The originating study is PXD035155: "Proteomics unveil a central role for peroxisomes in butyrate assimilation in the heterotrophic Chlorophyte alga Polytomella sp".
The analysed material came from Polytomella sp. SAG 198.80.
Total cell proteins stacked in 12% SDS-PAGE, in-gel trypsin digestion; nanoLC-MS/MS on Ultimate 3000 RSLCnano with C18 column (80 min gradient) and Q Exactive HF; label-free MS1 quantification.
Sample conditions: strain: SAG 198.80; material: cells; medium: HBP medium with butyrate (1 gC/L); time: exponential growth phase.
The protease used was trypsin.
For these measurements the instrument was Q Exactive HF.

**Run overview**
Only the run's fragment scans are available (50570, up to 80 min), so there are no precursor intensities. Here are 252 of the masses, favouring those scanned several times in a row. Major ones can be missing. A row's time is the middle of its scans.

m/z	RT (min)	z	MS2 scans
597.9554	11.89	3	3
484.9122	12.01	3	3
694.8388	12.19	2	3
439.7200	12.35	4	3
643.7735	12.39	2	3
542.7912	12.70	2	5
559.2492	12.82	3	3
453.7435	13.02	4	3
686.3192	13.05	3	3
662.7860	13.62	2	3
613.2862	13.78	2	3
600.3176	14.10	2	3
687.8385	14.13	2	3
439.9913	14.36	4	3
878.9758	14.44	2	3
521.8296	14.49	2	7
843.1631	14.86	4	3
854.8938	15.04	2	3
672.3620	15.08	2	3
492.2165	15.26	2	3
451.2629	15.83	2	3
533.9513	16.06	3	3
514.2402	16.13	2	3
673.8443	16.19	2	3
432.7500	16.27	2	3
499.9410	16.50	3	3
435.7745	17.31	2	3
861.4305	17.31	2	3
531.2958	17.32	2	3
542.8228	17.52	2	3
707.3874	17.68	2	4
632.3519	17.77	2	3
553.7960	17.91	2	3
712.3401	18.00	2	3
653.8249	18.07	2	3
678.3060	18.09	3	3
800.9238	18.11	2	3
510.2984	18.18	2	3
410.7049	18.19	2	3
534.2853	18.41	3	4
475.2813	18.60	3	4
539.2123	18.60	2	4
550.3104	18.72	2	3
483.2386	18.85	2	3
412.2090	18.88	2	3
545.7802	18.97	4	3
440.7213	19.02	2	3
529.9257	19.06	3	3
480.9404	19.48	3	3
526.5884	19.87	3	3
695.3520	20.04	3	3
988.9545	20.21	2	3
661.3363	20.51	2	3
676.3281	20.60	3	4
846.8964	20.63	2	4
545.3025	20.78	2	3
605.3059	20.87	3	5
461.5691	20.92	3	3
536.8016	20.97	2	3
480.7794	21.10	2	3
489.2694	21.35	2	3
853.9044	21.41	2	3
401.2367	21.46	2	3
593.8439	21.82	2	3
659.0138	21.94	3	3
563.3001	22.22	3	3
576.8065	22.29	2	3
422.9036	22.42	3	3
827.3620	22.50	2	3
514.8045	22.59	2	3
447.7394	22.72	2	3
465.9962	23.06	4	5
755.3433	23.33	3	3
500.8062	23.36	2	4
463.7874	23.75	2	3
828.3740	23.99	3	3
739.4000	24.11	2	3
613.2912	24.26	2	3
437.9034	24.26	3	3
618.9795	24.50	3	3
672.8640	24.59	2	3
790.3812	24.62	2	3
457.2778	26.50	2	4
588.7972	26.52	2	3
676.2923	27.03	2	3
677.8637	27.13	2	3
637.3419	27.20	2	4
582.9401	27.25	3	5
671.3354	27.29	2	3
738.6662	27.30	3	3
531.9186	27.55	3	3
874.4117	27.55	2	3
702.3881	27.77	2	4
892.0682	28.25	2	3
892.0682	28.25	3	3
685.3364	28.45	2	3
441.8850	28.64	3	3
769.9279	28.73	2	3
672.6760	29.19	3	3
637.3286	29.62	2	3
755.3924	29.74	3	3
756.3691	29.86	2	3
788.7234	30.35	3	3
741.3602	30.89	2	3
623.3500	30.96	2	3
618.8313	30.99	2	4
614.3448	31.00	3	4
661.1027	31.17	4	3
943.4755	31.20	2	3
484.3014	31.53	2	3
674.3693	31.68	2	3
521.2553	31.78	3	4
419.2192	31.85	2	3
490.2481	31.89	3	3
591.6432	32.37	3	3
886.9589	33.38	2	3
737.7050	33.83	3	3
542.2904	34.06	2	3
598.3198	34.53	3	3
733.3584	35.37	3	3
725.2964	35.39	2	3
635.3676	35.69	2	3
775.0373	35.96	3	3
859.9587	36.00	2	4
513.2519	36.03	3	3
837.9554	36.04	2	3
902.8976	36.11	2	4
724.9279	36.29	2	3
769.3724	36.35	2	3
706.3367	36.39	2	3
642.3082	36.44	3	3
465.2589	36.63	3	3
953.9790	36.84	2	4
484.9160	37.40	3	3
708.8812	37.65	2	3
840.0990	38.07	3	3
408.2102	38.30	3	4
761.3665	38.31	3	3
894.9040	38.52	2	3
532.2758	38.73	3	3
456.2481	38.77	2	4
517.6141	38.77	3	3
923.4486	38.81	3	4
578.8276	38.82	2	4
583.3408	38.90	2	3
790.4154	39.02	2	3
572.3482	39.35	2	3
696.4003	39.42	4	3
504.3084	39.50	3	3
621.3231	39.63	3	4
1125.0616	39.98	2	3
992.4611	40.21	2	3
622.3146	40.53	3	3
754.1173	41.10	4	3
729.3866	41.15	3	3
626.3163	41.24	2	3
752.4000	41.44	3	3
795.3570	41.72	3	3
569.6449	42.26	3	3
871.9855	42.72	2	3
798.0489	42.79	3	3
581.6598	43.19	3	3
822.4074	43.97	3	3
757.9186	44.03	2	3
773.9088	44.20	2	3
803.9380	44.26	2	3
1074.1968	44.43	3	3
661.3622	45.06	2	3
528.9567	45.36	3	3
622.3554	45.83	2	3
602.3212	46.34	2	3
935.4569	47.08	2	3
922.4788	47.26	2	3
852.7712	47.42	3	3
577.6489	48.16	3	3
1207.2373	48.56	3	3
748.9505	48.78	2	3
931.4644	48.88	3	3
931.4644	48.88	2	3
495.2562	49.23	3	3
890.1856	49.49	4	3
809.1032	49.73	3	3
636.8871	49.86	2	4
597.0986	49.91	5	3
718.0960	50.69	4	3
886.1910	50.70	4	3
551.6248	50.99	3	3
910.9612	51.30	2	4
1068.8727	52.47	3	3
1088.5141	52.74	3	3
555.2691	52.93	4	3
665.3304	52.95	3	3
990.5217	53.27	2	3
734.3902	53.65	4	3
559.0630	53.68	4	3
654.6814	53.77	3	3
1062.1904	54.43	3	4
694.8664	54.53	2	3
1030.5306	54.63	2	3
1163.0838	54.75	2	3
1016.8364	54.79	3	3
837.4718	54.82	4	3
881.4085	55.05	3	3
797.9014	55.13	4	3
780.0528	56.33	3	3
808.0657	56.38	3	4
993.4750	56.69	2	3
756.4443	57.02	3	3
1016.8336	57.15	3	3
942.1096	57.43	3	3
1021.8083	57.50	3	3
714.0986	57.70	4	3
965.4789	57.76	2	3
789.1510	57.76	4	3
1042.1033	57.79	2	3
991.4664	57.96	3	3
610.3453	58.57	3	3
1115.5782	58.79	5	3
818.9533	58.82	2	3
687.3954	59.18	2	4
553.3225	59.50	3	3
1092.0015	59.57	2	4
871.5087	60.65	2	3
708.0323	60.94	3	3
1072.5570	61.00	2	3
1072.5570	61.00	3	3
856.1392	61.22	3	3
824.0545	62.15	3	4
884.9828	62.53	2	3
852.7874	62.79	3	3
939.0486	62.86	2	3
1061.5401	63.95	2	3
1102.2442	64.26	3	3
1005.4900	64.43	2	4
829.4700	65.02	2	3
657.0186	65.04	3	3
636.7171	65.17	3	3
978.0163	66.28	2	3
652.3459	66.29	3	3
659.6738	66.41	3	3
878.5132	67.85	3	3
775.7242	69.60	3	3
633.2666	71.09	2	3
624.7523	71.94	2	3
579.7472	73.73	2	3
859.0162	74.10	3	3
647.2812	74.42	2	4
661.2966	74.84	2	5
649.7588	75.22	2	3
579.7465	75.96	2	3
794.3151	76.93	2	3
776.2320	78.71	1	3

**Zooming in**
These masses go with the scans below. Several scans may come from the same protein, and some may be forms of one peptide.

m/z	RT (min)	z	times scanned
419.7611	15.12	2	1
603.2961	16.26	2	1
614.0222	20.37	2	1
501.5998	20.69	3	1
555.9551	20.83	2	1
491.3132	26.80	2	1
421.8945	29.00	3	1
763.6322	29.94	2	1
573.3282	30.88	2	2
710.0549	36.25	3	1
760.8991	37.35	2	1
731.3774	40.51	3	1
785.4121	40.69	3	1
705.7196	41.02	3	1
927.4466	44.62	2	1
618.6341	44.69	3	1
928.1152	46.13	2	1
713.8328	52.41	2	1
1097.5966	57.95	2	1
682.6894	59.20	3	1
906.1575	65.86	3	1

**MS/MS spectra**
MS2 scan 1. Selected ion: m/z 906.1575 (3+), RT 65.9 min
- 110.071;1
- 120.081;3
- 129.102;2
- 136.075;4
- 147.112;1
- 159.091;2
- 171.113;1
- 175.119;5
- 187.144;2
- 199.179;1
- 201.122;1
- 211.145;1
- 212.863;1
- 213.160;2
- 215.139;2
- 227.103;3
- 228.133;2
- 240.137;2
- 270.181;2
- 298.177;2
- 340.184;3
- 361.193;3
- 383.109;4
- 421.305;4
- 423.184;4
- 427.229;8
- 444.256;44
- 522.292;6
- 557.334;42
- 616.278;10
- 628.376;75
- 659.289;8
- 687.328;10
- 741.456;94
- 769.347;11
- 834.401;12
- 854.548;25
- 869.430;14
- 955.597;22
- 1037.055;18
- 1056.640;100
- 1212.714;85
Explained peaks: 175.119 = y(1), 444.256 = y(4), 557.334 = y(5), 628.376 = y(6), 741.456 = y(7), 854.548 = y(8), 955.597 = y(9), 1056.640 = y(10), 1212.714 = y(12), 616.278 = b(5), 427.229 = y(4)-NH3, 171.113 = internal-LG, 187.144 = internal-TI-CO, 201.122 = internal-SI, 211.145 = internal-LP, 213.160 = internal-VL, 215.139 = internal-TI, 227.103 = internal-PE, 270.181 = internal-VLG, 340.184 = internal-PEI, 136.075 = immonium Y, 159.091 = immonium W
Suggested sequence: WSIDNPEISYSVLGVTTILALPATR [90%]

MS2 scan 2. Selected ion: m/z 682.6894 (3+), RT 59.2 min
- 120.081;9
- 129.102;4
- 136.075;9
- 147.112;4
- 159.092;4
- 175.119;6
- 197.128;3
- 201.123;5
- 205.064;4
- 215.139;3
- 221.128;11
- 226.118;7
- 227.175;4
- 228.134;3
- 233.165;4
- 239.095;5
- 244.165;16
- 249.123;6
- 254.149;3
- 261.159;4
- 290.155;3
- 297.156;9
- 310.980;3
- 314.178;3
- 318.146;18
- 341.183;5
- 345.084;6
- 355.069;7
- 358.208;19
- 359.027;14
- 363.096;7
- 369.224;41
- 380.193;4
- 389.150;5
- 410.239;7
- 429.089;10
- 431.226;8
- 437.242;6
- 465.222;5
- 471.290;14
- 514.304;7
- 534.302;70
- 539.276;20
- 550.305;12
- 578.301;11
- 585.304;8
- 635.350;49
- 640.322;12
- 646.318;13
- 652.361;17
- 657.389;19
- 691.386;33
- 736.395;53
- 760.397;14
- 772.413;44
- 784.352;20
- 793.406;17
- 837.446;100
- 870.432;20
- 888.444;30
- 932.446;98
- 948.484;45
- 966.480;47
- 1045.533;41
Explained peaks: 147.112 = y(1), 244.165 = y(2), 358.208 = y(3), 471.290 = y(4), 657.389 = y(6), 772.413 = y(7), 932.446 = y(8), 1045.533 = y(9), 736.395 = y(13)++, 249.123 = b(2), 646.318 = b(6), 888.444 = b(8), 129.102 = y(1)-H2O, 341.183 = y(3)-NH3, 870.432 = b(8)-H2O, 221.128 = a(2), 297.156 = internal-PQA, 345.084 = internal-C(cam)DS-H2O, 363.096 = internal-C(cam)DS, 389.150 = internal-LC(cam)D, 410.239 = internal-PQAL, 652.361 = internal-PQALEI, 120.081 = immonium F
Suggested sequence: TFTPQALEILC(cam)DSVLNPK [99%]

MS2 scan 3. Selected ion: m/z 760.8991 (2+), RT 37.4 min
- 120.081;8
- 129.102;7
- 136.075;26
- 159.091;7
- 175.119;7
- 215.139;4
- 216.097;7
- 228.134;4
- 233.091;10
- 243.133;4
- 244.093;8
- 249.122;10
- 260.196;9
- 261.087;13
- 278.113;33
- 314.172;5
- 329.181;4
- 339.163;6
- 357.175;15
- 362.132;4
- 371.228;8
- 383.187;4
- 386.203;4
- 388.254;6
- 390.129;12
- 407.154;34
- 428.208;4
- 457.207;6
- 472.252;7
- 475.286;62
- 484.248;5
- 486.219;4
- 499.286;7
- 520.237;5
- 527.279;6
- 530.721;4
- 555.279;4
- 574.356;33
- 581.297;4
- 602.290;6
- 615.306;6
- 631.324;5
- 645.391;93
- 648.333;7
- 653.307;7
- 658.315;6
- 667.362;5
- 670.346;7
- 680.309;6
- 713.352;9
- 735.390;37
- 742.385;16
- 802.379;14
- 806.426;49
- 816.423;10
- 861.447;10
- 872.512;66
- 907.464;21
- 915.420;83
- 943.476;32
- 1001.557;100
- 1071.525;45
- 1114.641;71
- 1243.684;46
Explained peaks: 260.196 = y(2), 388.254 = y(3), 475.286 = y(4), 574.356 = y(5), 645.391 = y(6), 872.512 = y(8), 1001.557 = y(9), 1114.641 = y(10), 1243.684 = y(11), 278.113 = b(2), 407.154 = b(3), 520.237 = b(4), 129.102 = y(1)-H2O, 371.228 = y(3)-NH3, 261.087 = b(2)-NH3, 390.129 = b(3)-NH3, 215.139 = internal-EL-CO, 216.097 = internal-SQ, 228.134 = internal-NI, 243.133 = internal-EL, 244.093 = internal-NE, 329.181 = internal-SQL, 339.163 = internal-NEL-H2O, 357.175 = internal-NEL, 386.203 = internal-AVSQ, 486.219 = internal-NELE, 136.075 = immonium Y
Suggested sequence: YNELENIAVSQLK [99%]

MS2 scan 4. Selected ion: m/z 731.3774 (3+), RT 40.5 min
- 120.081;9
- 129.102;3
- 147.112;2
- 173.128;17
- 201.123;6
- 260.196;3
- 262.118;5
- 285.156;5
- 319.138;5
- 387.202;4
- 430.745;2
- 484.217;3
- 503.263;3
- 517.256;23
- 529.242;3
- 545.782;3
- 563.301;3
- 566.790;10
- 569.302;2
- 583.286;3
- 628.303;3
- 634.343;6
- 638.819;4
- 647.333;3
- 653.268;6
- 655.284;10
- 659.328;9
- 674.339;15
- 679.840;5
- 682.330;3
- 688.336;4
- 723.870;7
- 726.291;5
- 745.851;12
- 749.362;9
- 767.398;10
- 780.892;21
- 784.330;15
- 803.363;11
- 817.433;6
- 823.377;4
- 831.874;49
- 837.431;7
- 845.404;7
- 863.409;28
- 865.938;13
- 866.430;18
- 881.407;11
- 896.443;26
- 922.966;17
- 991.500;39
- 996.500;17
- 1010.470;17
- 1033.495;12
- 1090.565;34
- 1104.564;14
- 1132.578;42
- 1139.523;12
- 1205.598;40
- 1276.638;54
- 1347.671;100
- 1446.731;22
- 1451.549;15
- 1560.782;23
Explained peaks: 147.112 = y(1), 260.196 = y(2), 563.301 = y(5), 634.343 = y(6), 749.362 = y(7), 863.409 = y(8), 991.500 = y(9), 1090.565 = y(10), 545.782 = y(10)++, 1205.598 = y(11), 1276.638 = y(12), 638.819 = y(12)++, 1347.671 = y(13), 674.339 = y(13)++, 1446.731 = y(14), 723.870 = y(14)++, 1560.782 = y(15), 780.892 = y(15)++, 837.431 = y(16)++, 865.938 = y(17)++, 922.966 = y(18)++, 996.500 = y(19)++, 201.123 = b(2), 129.102 = y(1)-H2O, 845.404 = y(8)-H2O, 173.128 = a(2), 262.118 = internal-FN, 285.156 = internal-NGL, 319.138 = internal-FNG, 120.081 = immonium F
Suggested sequence: SIFNGLNVAADVKNDASSELK [99%]

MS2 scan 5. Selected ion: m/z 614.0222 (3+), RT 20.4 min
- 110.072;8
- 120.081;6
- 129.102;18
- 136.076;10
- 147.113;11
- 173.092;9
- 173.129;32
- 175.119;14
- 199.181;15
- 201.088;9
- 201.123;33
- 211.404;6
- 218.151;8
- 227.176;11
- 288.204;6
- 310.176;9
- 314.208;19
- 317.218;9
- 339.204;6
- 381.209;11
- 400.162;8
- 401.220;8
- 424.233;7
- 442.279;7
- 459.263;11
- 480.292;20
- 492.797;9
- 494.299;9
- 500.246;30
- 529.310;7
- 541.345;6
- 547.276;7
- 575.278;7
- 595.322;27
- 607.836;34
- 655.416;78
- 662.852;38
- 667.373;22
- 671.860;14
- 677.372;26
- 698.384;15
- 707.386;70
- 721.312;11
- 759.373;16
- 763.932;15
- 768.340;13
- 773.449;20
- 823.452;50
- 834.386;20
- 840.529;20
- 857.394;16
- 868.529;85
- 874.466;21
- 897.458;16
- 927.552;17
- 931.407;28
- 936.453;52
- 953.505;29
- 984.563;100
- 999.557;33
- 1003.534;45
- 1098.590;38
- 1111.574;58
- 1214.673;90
Explained peaks: 147.113 = y(1), 218.151 = y(2), 317.218 = y(3), 655.416 = y(7), 840.529 = y(9), 927.552 = y(10), 492.797 = y(11)++, 1214.673 = y(13), 607.836 = y(13)++, 671.860 = y(14)++, 707.386 = y(15)++, 763.932 = y(16)++, 201.123 = b(2), 314.208 = b(3), 677.372 = b(14)++, 129.102 = y(1)-H2O, 698.384 = y(15)-H2O++, 173.129 = a(2), 339.204 = internal-PAAV
Suggested sequence: SLLLAQTEGSGKPAAVVAK [99%]

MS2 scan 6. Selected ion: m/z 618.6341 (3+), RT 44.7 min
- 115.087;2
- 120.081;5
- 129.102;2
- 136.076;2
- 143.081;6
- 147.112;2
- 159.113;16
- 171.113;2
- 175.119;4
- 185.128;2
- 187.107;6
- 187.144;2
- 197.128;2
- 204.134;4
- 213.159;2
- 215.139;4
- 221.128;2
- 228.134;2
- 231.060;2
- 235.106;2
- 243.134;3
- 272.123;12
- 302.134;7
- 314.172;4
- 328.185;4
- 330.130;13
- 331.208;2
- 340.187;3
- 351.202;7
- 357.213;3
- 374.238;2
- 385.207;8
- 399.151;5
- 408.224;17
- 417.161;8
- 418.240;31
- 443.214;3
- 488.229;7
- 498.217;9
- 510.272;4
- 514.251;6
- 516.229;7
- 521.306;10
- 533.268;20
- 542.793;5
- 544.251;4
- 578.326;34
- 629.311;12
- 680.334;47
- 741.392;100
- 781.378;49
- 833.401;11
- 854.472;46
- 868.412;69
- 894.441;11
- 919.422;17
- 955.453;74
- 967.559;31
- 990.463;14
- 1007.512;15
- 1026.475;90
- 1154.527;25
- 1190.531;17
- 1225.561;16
Explained peaks: 175.119 = y(1), 331.208 = y(3), 418.240 = y(4), 533.268 = y(5), 680.334 = y(6), 781.378 = y(7), 868.412 = y(8), 955.453 = y(9), 1026.475 = y(10), 1154.527 = y(11), 187.107 = b(2), 302.134 = b(3), 417.161 = b(4), 516.229 = b(5), 629.311 = b(6), 399.151 = b(4)-H2O, 498.217 = b(5)-H2O, 159.113 = a(2), 185.128 = internal-IA, 213.159 = internal-VI, 231.060 = internal-DD, 328.185 = internal-DVI, 330.130 = internal-VDD, 443.214 = internal-DDVI, 120.081 = immonium F
Suggested sequence: SVDDVIAQASSTFDSGVR [99%]

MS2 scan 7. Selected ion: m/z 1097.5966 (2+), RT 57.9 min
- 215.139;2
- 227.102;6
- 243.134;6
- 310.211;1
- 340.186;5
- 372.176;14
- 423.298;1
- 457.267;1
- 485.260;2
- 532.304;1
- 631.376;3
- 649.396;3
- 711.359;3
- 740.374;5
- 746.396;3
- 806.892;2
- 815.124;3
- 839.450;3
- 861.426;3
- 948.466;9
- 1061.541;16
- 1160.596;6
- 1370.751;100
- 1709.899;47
Explained peaks: 532.304 = y(5), 631.376 = y(6), 746.396 = y(7), 861.426 = y(8), 948.466 = y(9), 1061.541 = y(10), 1160.596 = y(11), 1370.751 = y(13), 1709.899 = y(16), 243.134 = b(2), 372.176 = b(3), 485.260 = b(4), 711.359 = b(6), 215.139 = a(2), 457.267 = a(4), 227.102 = internal-PE, 310.211 = internal-PLV, 340.186 = internal-EIP, 423.298 = internal-IPLV
Suggested sequence: IEEIPEIPLVLSDDVQSVAK [99%]

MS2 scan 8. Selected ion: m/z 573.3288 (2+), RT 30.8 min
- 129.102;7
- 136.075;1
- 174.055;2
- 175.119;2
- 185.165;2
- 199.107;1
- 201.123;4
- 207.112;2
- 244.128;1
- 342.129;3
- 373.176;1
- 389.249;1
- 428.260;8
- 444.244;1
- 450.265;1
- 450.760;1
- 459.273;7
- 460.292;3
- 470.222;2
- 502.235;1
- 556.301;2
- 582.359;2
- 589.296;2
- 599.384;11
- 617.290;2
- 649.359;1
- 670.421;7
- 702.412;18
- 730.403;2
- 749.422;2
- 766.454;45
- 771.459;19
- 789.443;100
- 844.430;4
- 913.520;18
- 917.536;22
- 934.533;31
Explained peaks: 175.119 = y(1), 389.249 = y(3), 460.292 = y(4), 702.412 = y(6), 789.443 = y(7), 917.536 = y(8), 459.273 = y(8)++, 444.244 = b(4), 450.265 = y(8)-H2O++, 450.760 = y(8)-NH3++, 201.123 = a(2)
Suggested sequence: DLKSELATLR [99%]

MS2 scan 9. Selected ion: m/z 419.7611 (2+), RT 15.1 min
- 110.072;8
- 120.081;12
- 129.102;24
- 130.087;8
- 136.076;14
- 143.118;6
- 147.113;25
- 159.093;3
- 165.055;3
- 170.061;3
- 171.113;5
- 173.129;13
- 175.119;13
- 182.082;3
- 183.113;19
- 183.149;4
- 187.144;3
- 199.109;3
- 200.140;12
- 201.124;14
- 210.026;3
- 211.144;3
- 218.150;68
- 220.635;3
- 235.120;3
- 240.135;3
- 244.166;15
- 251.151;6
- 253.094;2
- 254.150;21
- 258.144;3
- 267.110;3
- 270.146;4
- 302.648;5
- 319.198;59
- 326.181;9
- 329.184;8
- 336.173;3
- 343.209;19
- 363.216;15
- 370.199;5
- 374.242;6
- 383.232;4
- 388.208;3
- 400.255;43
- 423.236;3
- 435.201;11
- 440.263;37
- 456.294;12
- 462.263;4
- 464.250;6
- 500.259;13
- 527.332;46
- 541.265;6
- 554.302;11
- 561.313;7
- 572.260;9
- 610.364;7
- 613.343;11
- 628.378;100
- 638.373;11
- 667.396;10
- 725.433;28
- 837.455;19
Explained peaks: 175.119 = y(1), 343.209 = y(3), 456.294 = y(4), 527.332 = y(5), 628.378 = y(6), 725.433 = y(7), 363.216 = y(7)++, 211.144 = b(2), 383.232 = b(4), 326.181 = y(3)-NH3, 610.364 = y(6)-H2O, 183.149 = a(2), 270.146 = internal-PTA
Suggested sequence: LPTAIPAR [99%]

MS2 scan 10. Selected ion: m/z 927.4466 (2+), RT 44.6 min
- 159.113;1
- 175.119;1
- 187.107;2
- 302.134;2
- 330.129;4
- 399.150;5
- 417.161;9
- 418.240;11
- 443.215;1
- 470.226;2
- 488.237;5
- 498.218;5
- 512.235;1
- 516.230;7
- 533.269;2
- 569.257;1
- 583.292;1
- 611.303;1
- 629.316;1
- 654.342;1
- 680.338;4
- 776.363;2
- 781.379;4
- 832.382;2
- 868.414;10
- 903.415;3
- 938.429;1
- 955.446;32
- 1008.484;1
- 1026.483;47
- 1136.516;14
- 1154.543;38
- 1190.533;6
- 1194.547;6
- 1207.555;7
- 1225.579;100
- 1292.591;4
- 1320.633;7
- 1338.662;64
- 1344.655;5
The same neutral mass as scan 6, at another charge and at about the same time. Shared peaks include scan 6's y(4), y(5), y(6), y(7), y(8), y(9), y(10) and y(11).
Explained peaks: 175.119 = y(1), 418.240 = y(4), 533.269 = y(5), 680.338 = y(6), 781.379 = y(7), 868.414 = y(8), 955.446 = y(9), 1026.483 = y(10), 1154.543 = y(11), 1225.579 = y(12), 1338.662 = y(13), 187.107 = b(2), 302.134 = b(3), 417.161 = b(4), 516.230 = b(5), 629.316 = b(6), 938.429 = y(9)-NH3, 569.257 = y(11)-NH3++, 399.150 = b(4)-H2O, 498.218 = b(5)-H2O, 611.303 = b(6)-H2O, 159.113 = a(2), 488.237 = a(5), 330.129 = internal-VDD, 443.215 = internal-DDVI
Suggested sequence: SVDDVIAQASSTFDSGVR [99%]

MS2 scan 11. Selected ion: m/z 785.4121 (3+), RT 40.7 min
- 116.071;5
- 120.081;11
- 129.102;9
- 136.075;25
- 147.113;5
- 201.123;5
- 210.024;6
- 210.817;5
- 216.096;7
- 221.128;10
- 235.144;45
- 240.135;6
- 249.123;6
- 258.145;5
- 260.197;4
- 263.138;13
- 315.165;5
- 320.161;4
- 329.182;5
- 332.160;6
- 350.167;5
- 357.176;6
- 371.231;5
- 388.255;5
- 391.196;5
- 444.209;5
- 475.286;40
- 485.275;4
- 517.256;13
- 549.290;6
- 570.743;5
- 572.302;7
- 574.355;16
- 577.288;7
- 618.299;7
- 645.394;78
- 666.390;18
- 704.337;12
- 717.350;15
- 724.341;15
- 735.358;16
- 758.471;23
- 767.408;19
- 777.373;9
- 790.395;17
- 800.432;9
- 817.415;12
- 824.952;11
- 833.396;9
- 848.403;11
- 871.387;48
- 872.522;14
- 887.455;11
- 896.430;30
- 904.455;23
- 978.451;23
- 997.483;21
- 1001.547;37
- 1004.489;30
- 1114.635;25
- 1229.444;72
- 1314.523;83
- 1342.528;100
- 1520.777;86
Relative to scan 3, this peptide measures about 833.43 Da heavier. Shared peaks include that scan's y(2), y(3), y(4), y(5), y(6), y(8), y(9) and y(10).
Explained peaks: 147.113 = y(1), 260.197 = y(2), 388.255 = y(3), 475.286 = y(4), 574.355 = y(5), 645.394 = y(6), 758.471 = y(7), 872.522 = y(8), 1001.547 = y(9), 1114.635 = y(10), 1520.777 = y(13), 824.952 = y(14)++, 263.138 = b(2), 350.167 = b(3), 577.288 = b(6), 997.483 = b(9), 129.102 = y(1)-H2O, 371.231 = y(3)-NH3, 332.160 = b(3)-H2O, 817.415 = b(8)-NH3, 235.144 = a(2), 216.096 = internal-SQ, 240.135 = internal-EK-H2O, 258.145 = internal-EK, 315.165 = internal-VSQ, 329.182 = internal-SQL, 357.176 = internal-NEL, 136.075 = immonium Y
Suggested sequence: YVSAGVEKYNELENIAVSQLK [99%]

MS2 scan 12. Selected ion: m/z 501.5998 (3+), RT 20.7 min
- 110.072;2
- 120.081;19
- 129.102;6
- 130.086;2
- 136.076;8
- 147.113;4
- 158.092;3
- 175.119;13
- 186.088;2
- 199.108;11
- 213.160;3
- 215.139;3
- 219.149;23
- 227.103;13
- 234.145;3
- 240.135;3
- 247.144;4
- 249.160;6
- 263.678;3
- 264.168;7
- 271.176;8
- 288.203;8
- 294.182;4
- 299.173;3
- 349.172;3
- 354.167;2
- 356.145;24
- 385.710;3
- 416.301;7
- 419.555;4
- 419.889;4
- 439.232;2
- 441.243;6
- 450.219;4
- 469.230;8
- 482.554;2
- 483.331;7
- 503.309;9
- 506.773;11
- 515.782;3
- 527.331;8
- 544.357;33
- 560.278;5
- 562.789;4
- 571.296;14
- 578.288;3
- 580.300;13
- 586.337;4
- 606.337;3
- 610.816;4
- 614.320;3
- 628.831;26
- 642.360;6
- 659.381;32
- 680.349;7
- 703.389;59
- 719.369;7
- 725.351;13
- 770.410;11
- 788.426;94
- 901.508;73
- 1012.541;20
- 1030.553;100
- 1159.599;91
Explained peaks: 175.119 = y(1), 288.203 = y(2), 416.301 = y(3), 544.357 = y(4), 659.381 = y(5), 788.426 = y(6), 901.508 = y(7), 1030.553 = y(8), 515.782 = y(8)++, 1159.599 = y(9), 580.300 = y(9)++, 628.831 = y(10)++, 419.555 = y(10)+++, 247.144 = b(2), 158.092 = y(1)-NH3, 271.176 = y(2)-NH3, 527.331 = y(4)-NH3, 264.168 = y(4)-NH3++, 642.360 = y(5)-NH3, 770.410 = y(6)-H2O, 385.710 = y(6)-H2O++, 1012.541 = y(8)-H2O, 506.773 = y(8)-H2O++, 571.296 = y(9)-H2O++, 219.149 = a(2), 199.108 = internal-PE-CO, 227.103 = internal-PE, 356.145 = internal-PEE, 469.230 = internal-PEEI, 120.081 = immonium F, 419.889 = y(10)+++ 13C
Suggested sequence: FVPEEIEDQKLR [99%]

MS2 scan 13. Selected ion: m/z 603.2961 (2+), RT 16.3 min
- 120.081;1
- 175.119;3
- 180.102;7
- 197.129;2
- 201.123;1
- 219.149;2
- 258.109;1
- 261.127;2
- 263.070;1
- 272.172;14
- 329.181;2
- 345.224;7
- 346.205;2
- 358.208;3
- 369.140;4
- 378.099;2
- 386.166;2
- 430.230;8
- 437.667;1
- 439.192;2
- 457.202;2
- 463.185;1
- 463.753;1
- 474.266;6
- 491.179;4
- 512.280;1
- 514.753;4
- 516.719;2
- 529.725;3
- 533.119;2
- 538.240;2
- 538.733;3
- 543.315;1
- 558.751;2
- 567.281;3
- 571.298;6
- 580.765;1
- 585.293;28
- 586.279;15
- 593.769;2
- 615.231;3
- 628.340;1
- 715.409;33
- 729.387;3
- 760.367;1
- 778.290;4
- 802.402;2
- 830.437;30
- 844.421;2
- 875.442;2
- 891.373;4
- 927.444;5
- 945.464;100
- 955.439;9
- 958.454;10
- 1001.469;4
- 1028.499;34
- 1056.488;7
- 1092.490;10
Explained peaks: 358.208 = y(3), 830.437 = y(7), 945.464 = y(8), 1092.490 = y(9), 261.127 = b(2), 585.293 = y(5)-NH3, 927.444 = y(8)-H2O, 1028.499 = y(9)-CH4SO, 538.240 = y(9)-NH3++, 197.129 = b(2)-CH4SO, 457.202 = b(4)-H2O, 571.298 = precursor-CH4SO++, 491.179 = internal-M(ox)DVE
Suggested sequence: IM(ox)DVEIMNPK [80%]

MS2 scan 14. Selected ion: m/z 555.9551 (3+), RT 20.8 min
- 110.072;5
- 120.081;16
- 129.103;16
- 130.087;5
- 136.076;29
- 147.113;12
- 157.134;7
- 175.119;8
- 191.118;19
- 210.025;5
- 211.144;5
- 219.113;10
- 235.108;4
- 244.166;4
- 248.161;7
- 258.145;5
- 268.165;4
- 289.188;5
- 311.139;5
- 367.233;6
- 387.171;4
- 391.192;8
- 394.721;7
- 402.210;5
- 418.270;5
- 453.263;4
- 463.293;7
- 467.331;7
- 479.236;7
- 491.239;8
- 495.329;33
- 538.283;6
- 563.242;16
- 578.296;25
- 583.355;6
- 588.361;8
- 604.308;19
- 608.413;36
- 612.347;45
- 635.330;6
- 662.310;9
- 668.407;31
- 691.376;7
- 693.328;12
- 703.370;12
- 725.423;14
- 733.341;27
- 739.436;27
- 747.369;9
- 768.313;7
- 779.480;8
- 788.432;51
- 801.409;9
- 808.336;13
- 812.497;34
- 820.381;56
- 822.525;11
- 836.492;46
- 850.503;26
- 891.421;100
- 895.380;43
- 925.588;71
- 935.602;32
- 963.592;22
Explained peaks: 147.113 = y(1), 248.161 = y(2), 418.270 = y(4), 578.296 = y(5), 693.328 = y(6), 895.380 = y(8), 495.329 = b(5), 608.413 = b(6), 129.103 = y(1)-H2O, 130.087 = y(1)-NH3, 467.331 = a(5), 136.076 = immonium Y
Suggested sequence: KGPLVIYSDDC(cam)GITK [99%]
Likely interfering peptide: ALLERPGLLK (2+, m/z 555.36): 583.355 = b(5), 812.497 = y(7), 925.588 = y(8), 963.592 = b(9)

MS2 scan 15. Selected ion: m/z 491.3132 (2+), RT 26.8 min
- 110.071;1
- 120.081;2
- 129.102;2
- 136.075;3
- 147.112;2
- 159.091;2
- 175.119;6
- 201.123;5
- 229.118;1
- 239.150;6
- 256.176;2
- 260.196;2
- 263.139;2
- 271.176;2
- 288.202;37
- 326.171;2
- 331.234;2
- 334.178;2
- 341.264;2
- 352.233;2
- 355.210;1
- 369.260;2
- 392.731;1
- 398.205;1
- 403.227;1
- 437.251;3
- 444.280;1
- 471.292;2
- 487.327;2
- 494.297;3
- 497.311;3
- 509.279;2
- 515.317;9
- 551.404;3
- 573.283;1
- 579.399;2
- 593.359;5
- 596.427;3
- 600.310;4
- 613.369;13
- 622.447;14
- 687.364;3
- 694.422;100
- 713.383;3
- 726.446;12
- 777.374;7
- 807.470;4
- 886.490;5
Explained peaks: 175.119 = y(1), 288.202 = y(2), 403.227 = y(3), 613.369 = y(5), 726.446 = y(6), 256.176 = b(2), 369.260 = b(3), 579.399 = b(5), 694.422 = b(6), 271.176 = y(2)-NH3, 355.210 = y(6)-NH3++, 239.150 = b(2)-NH3, 352.233 = b(3)-NH3, 341.264 = a(3), 551.404 = a(5), 201.123 = internal-LD-CO, 229.118 = internal-LD, 326.171 = internal-PLD
Suggested sequence: VRLPLDLR [99%]

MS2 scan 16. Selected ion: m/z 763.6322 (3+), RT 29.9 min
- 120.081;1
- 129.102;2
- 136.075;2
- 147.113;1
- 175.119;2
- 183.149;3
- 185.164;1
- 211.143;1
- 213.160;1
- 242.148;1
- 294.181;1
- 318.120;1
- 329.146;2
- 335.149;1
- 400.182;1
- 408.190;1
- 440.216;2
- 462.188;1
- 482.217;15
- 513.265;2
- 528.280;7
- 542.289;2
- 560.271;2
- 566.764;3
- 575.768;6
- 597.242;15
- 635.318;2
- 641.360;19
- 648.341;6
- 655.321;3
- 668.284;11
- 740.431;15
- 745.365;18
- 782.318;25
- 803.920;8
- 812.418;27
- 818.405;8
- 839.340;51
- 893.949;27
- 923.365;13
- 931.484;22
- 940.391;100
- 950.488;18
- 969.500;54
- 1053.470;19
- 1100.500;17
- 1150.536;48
Explained peaks: none
Suggested sequence: unassigned

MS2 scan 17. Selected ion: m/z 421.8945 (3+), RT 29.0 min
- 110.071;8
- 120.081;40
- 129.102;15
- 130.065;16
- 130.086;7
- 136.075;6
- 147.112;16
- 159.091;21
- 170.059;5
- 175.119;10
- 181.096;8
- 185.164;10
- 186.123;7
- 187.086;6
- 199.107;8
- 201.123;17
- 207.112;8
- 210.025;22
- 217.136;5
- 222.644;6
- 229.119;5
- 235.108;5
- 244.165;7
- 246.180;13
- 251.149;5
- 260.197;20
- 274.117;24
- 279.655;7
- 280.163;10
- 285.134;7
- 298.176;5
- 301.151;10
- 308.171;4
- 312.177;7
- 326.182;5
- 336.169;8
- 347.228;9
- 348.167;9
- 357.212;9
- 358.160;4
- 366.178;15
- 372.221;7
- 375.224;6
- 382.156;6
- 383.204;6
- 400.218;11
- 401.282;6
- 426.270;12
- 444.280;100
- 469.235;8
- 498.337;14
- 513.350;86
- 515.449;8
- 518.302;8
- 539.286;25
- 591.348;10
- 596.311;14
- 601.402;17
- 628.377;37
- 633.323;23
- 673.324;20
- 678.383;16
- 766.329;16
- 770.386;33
Explained peaks: 147.112 = y(1), 246.180 = y(2), 347.228 = y(3), 444.280 = y(4), 222.644 = y(4)++, 591.348 = y(5), 678.383 = y(6), 186.123 = b(2), 301.151 = b(3), 400.218 = b(4), 673.324 = b(6), 129.102 = y(1)-H2O, 130.086 = y(1)-NH3, 426.270 = y(4)-H2O, 372.221 = a(4), 280.163 = internal-PTV-H2O, 298.176 = internal-PTV, 120.081 = immonium F, 159.091 = immonium W
Suggested sequence: GKDVWSFPTVK [99%]

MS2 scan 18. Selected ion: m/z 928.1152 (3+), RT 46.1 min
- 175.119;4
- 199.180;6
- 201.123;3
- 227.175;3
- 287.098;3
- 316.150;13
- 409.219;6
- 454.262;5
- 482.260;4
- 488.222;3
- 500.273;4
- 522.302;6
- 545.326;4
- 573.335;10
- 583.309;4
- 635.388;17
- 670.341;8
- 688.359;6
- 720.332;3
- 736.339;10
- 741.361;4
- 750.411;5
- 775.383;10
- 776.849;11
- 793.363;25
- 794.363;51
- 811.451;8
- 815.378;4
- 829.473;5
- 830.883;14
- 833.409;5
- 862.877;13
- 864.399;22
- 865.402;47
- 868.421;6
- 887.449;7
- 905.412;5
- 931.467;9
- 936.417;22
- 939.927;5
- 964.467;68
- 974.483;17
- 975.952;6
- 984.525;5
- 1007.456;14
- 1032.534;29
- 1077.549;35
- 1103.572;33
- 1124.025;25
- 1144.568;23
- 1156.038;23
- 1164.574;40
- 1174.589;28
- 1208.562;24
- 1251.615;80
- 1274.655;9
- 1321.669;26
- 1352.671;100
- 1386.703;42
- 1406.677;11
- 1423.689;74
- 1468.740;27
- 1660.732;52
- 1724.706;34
Explained peaks: 175.119 = y(1), 409.219 = y(3), 522.302 = y(4), 635.388 = y(5), 750.411 = y(6), 1208.562 = y(10), 776.849 = y(13)++, 862.877 = y(15)++, 936.417 = y(16)++, 1007.456 = y(18)++, 1156.038 = y(21)++, 227.175 = b(2), 1144.568 = y(10)-CH4SO, 830.883 = y(15)-CH4SO++, 454.262 = b(5)-H2O, 199.180 = a(2)
Suggested sequence: LLGSTPSLAAFGDNTESM(ox)SHDLLFSR [90%]

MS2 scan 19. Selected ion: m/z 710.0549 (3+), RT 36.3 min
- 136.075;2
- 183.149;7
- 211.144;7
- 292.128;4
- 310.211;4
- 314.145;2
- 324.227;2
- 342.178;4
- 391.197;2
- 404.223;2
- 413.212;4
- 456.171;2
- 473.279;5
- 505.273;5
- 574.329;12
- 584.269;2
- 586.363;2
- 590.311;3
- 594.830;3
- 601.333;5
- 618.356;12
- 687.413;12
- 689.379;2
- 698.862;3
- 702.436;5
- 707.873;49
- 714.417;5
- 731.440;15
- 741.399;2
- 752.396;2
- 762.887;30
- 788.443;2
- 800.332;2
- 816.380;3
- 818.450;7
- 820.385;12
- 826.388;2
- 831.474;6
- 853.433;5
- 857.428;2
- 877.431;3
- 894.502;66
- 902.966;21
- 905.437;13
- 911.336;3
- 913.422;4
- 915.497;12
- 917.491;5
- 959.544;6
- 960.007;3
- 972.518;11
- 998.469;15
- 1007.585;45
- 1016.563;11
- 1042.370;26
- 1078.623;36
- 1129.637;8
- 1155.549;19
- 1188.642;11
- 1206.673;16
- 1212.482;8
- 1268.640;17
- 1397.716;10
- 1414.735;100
Explained peaks: 702.436 = y(6), 831.474 = y(7), 1188.642 = y(10), 594.830 = y(10)++, 1414.735 = y(12), 707.873 = y(12)++, 853.433 = y(14)++, 902.966 = y(15)++, 211.144 = b(2), 324.227 = b(3), 586.363 = b(5), 714.417 = b(6), 1397.716 = y(12)-NH3, 698.862 = y(12)-H2O++, 183.149 = a(2), 310.211 = internal-PIV, 391.197 = internal-VYQ, 456.171 = internal-PEND, 584.269 = internal-PENDK, 601.333 = internal-PIVYQ, 136.075 = immonium Y
Suggested sequence: LPIVYQPENDKESLELIK [90%]

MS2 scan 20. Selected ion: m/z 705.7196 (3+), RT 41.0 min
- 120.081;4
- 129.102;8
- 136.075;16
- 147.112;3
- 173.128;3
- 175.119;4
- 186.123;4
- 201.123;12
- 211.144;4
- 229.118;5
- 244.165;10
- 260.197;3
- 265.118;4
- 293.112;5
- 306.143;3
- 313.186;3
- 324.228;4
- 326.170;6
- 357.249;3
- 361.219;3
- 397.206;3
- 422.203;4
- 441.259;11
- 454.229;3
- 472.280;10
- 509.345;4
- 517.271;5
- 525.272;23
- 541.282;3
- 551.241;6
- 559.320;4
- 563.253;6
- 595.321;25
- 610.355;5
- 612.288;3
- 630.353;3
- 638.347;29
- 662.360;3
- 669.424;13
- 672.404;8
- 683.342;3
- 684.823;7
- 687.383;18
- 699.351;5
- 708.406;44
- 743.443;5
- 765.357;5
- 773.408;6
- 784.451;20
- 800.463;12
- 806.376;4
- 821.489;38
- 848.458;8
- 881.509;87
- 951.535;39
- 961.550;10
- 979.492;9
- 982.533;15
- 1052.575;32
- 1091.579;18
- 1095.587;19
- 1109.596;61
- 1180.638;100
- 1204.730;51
Explained peaks: 147.112 = y(1), 244.165 = y(2), 357.249 = y(3), 669.424 = y(6), 784.451 = y(7), 881.509 = y(8), 441.259 = y(8)++, 1204.730 = y(11), 306.143 = b(3), 563.253 = b(6), 129.102 = y(1)-H2O, 313.186 = internal-LAQ, 324.228 = internal-PLI, 326.170 = internal-IPD, 397.206 = internal-PDLA, 638.347 = internal-PDLAQL, 136.075 = immonium Y
Suggested sequence: AAYEGAYGKPLIPDLAQLPK [90%]

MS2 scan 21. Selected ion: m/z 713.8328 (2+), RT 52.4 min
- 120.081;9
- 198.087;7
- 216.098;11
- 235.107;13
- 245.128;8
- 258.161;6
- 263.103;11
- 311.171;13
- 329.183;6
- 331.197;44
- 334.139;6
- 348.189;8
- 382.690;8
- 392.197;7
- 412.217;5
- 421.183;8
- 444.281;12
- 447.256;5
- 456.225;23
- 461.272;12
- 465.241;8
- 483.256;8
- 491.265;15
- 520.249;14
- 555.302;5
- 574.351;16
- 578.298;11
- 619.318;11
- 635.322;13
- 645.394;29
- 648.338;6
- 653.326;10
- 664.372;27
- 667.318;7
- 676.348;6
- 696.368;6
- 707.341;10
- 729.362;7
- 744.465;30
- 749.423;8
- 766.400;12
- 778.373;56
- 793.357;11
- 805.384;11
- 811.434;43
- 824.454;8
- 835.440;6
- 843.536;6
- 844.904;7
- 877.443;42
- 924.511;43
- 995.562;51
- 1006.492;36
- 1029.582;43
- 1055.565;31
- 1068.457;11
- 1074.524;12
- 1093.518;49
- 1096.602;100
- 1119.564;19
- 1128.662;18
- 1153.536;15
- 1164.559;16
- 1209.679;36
Explained peaks: 348.189 = y(4), 447.256 = y(5), 578.298 = y(6), 707.341 = y(7), 778.373 = y(8), 877.443 = y(9), 1006.492 = y(10), 1093.518 = y(11), 1164.559 = y(12), 263.103 = b(2), 334.139 = b(3), 235.107 = a(2), 120.081 = immonium F
Suggested sequence: DFASEVAEMVGGSK [99%]
Likely interfering peptide: FPFVPGHEVVGEVVAIGASVK (3+, m/z 713.39): 245.128 = b(2), 392.197 = b(3), 461.272 = y(5), 491.265 = b(4), 645.394 = y(7), 744.465 = y(8), 843.536 = y(9), 1128.662 = y(12)

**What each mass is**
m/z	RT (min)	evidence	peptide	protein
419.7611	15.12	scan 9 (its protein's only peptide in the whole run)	LPTAIPAR	BP28 C-terminal domain-containing protein (A0A7S0VEI4) (rests on one peptide)
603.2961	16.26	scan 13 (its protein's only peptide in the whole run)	IM(ox)DVEIMNPK (uncertain)	Uncharacterized protein (A0A7S0UPY1), if the peptide is right (rests on one peptide)
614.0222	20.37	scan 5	SLLLAQTEGSGKPAAVVAK	EFTS
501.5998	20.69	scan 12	FVPEEIEDQKLR	Mitochondrial-processing peptidase subunit alpha (A0A7S0UQ24)
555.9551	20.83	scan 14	KGPLVIYSDDC(cam)GITK	Large ribosomal subunit protein uL4 C-terminal domain-containing protein (A0A7S0UQD0)
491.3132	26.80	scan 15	VRLPLDLR	60S ribosomal protein L35 (A0A7S0ULP4)
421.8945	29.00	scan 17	GKDVWSFPTVK	Ribosomal protein L46 N-terminal domain-containing protein (A0A7S0YE10)
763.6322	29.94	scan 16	unassigned	-
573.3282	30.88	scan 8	DLKSELATLR	60S ribosomal protein L35 (A0A7S0ULP4)
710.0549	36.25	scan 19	LPIVYQPENDKESLELIK	Ribosomal protein L46 N-terminal domain-containing protein (A0A7S0YE10)
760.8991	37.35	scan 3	YNELENIAVSQLK	Uncharacterized protein (A0A6U0XHU4)
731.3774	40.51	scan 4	SIFNGLNVAADVKNDASSELK	Uncharacterized protein (A0A6U0XHU4)
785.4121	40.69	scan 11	YVSAGVEKYNELENIAVSQLK	Uncharacterized protein (A0A6U0XHU4)
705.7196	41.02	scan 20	AAYEGAYGKPLIPDLAQLPK	Mitochondrial-processing peptidase subunit alpha (A0A7S0UQ24)
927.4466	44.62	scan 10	SVDDVIAQASSTFDSGVR	Uncharacterized protein (A0A6U0XHU4)
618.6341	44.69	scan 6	SVDDVIAQASSTFDSGVR	Uncharacterized protein (A0A6U0XHU4)
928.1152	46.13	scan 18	LLGSTPSLAAFGDNTESM(ox)SHDLLFSR	Mitochondrial-processing peptidase subunit alpha (A0A7S0UQ24)
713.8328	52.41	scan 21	DFASEVAEMVGGSK	EFTS
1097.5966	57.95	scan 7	IEEIPEIPLVLSDDVQSVAK	Large ribosomal subunit protein uL4 C-terminal domain-containing protein (A0A7S0UQD0)
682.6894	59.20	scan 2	TFTPQALEILC(cam)DSVLNPK	Mitochondrial-processing peptidase subunit alpha (A0A7S0UQ24)
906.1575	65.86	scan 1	WSIDNPEISYSVLGVTTILALPATR	Uncharacterized protein (A0A6U0XHU4)

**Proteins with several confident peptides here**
- Scans 1, 3, 4, 6, 10 and 11: 5 peptides of Uncharacterized protein (PPAR00522_LOCUS16029, A0A6U0XHU4, Polytomella parva). These scans cover residues 19-36, 41-61, 70-90 and 95-119 of its 249 residues.
- Scans 2, 12, 18 and 20: 4 peptides of Mitochondrial-processing peptidase subunit alpha (PPAR00522_LOCUS2556, A0A7S0UQ24, Polytomella parva). These scans cover residues 157-186, 208-227 and 465-490 of its 493 residues.
- Scans 5 and 21: 2 peptides of Elongation factor Ts, mitochondrial (EFTS, A0A7S0UP34, Polytomella parva). These scans cover residues 258-276 and 341-354 of its 354 residues.
- Scans 7 and 14: 2 peptides of Large ribosomal subunit protein uL4 C-terminal domain-containing protein (PPAR00522_LOCUS1635, A0A7S0UQD0, Polytomella parva). These scans cover residues 143-162 and 204-218 of its 399 residues.
- Scans 8 and 15: 2 peptides of 60S ribosomal protein L35 (PPAR00522_LOCUS30, A0A7S0ULP4, Polytomella parva). These scans cover residues 43-52 and 104-111 of its 150 residues.
- Scans 17 and 19: 2 peptides of Ribosomal protein L46 N-terminal domain-containing protein (PPAR00522_LOCUS7739, A0A7S0YE10, Polytomella parva). These scans cover residues 46-63 and 132-142 of its 237 residues.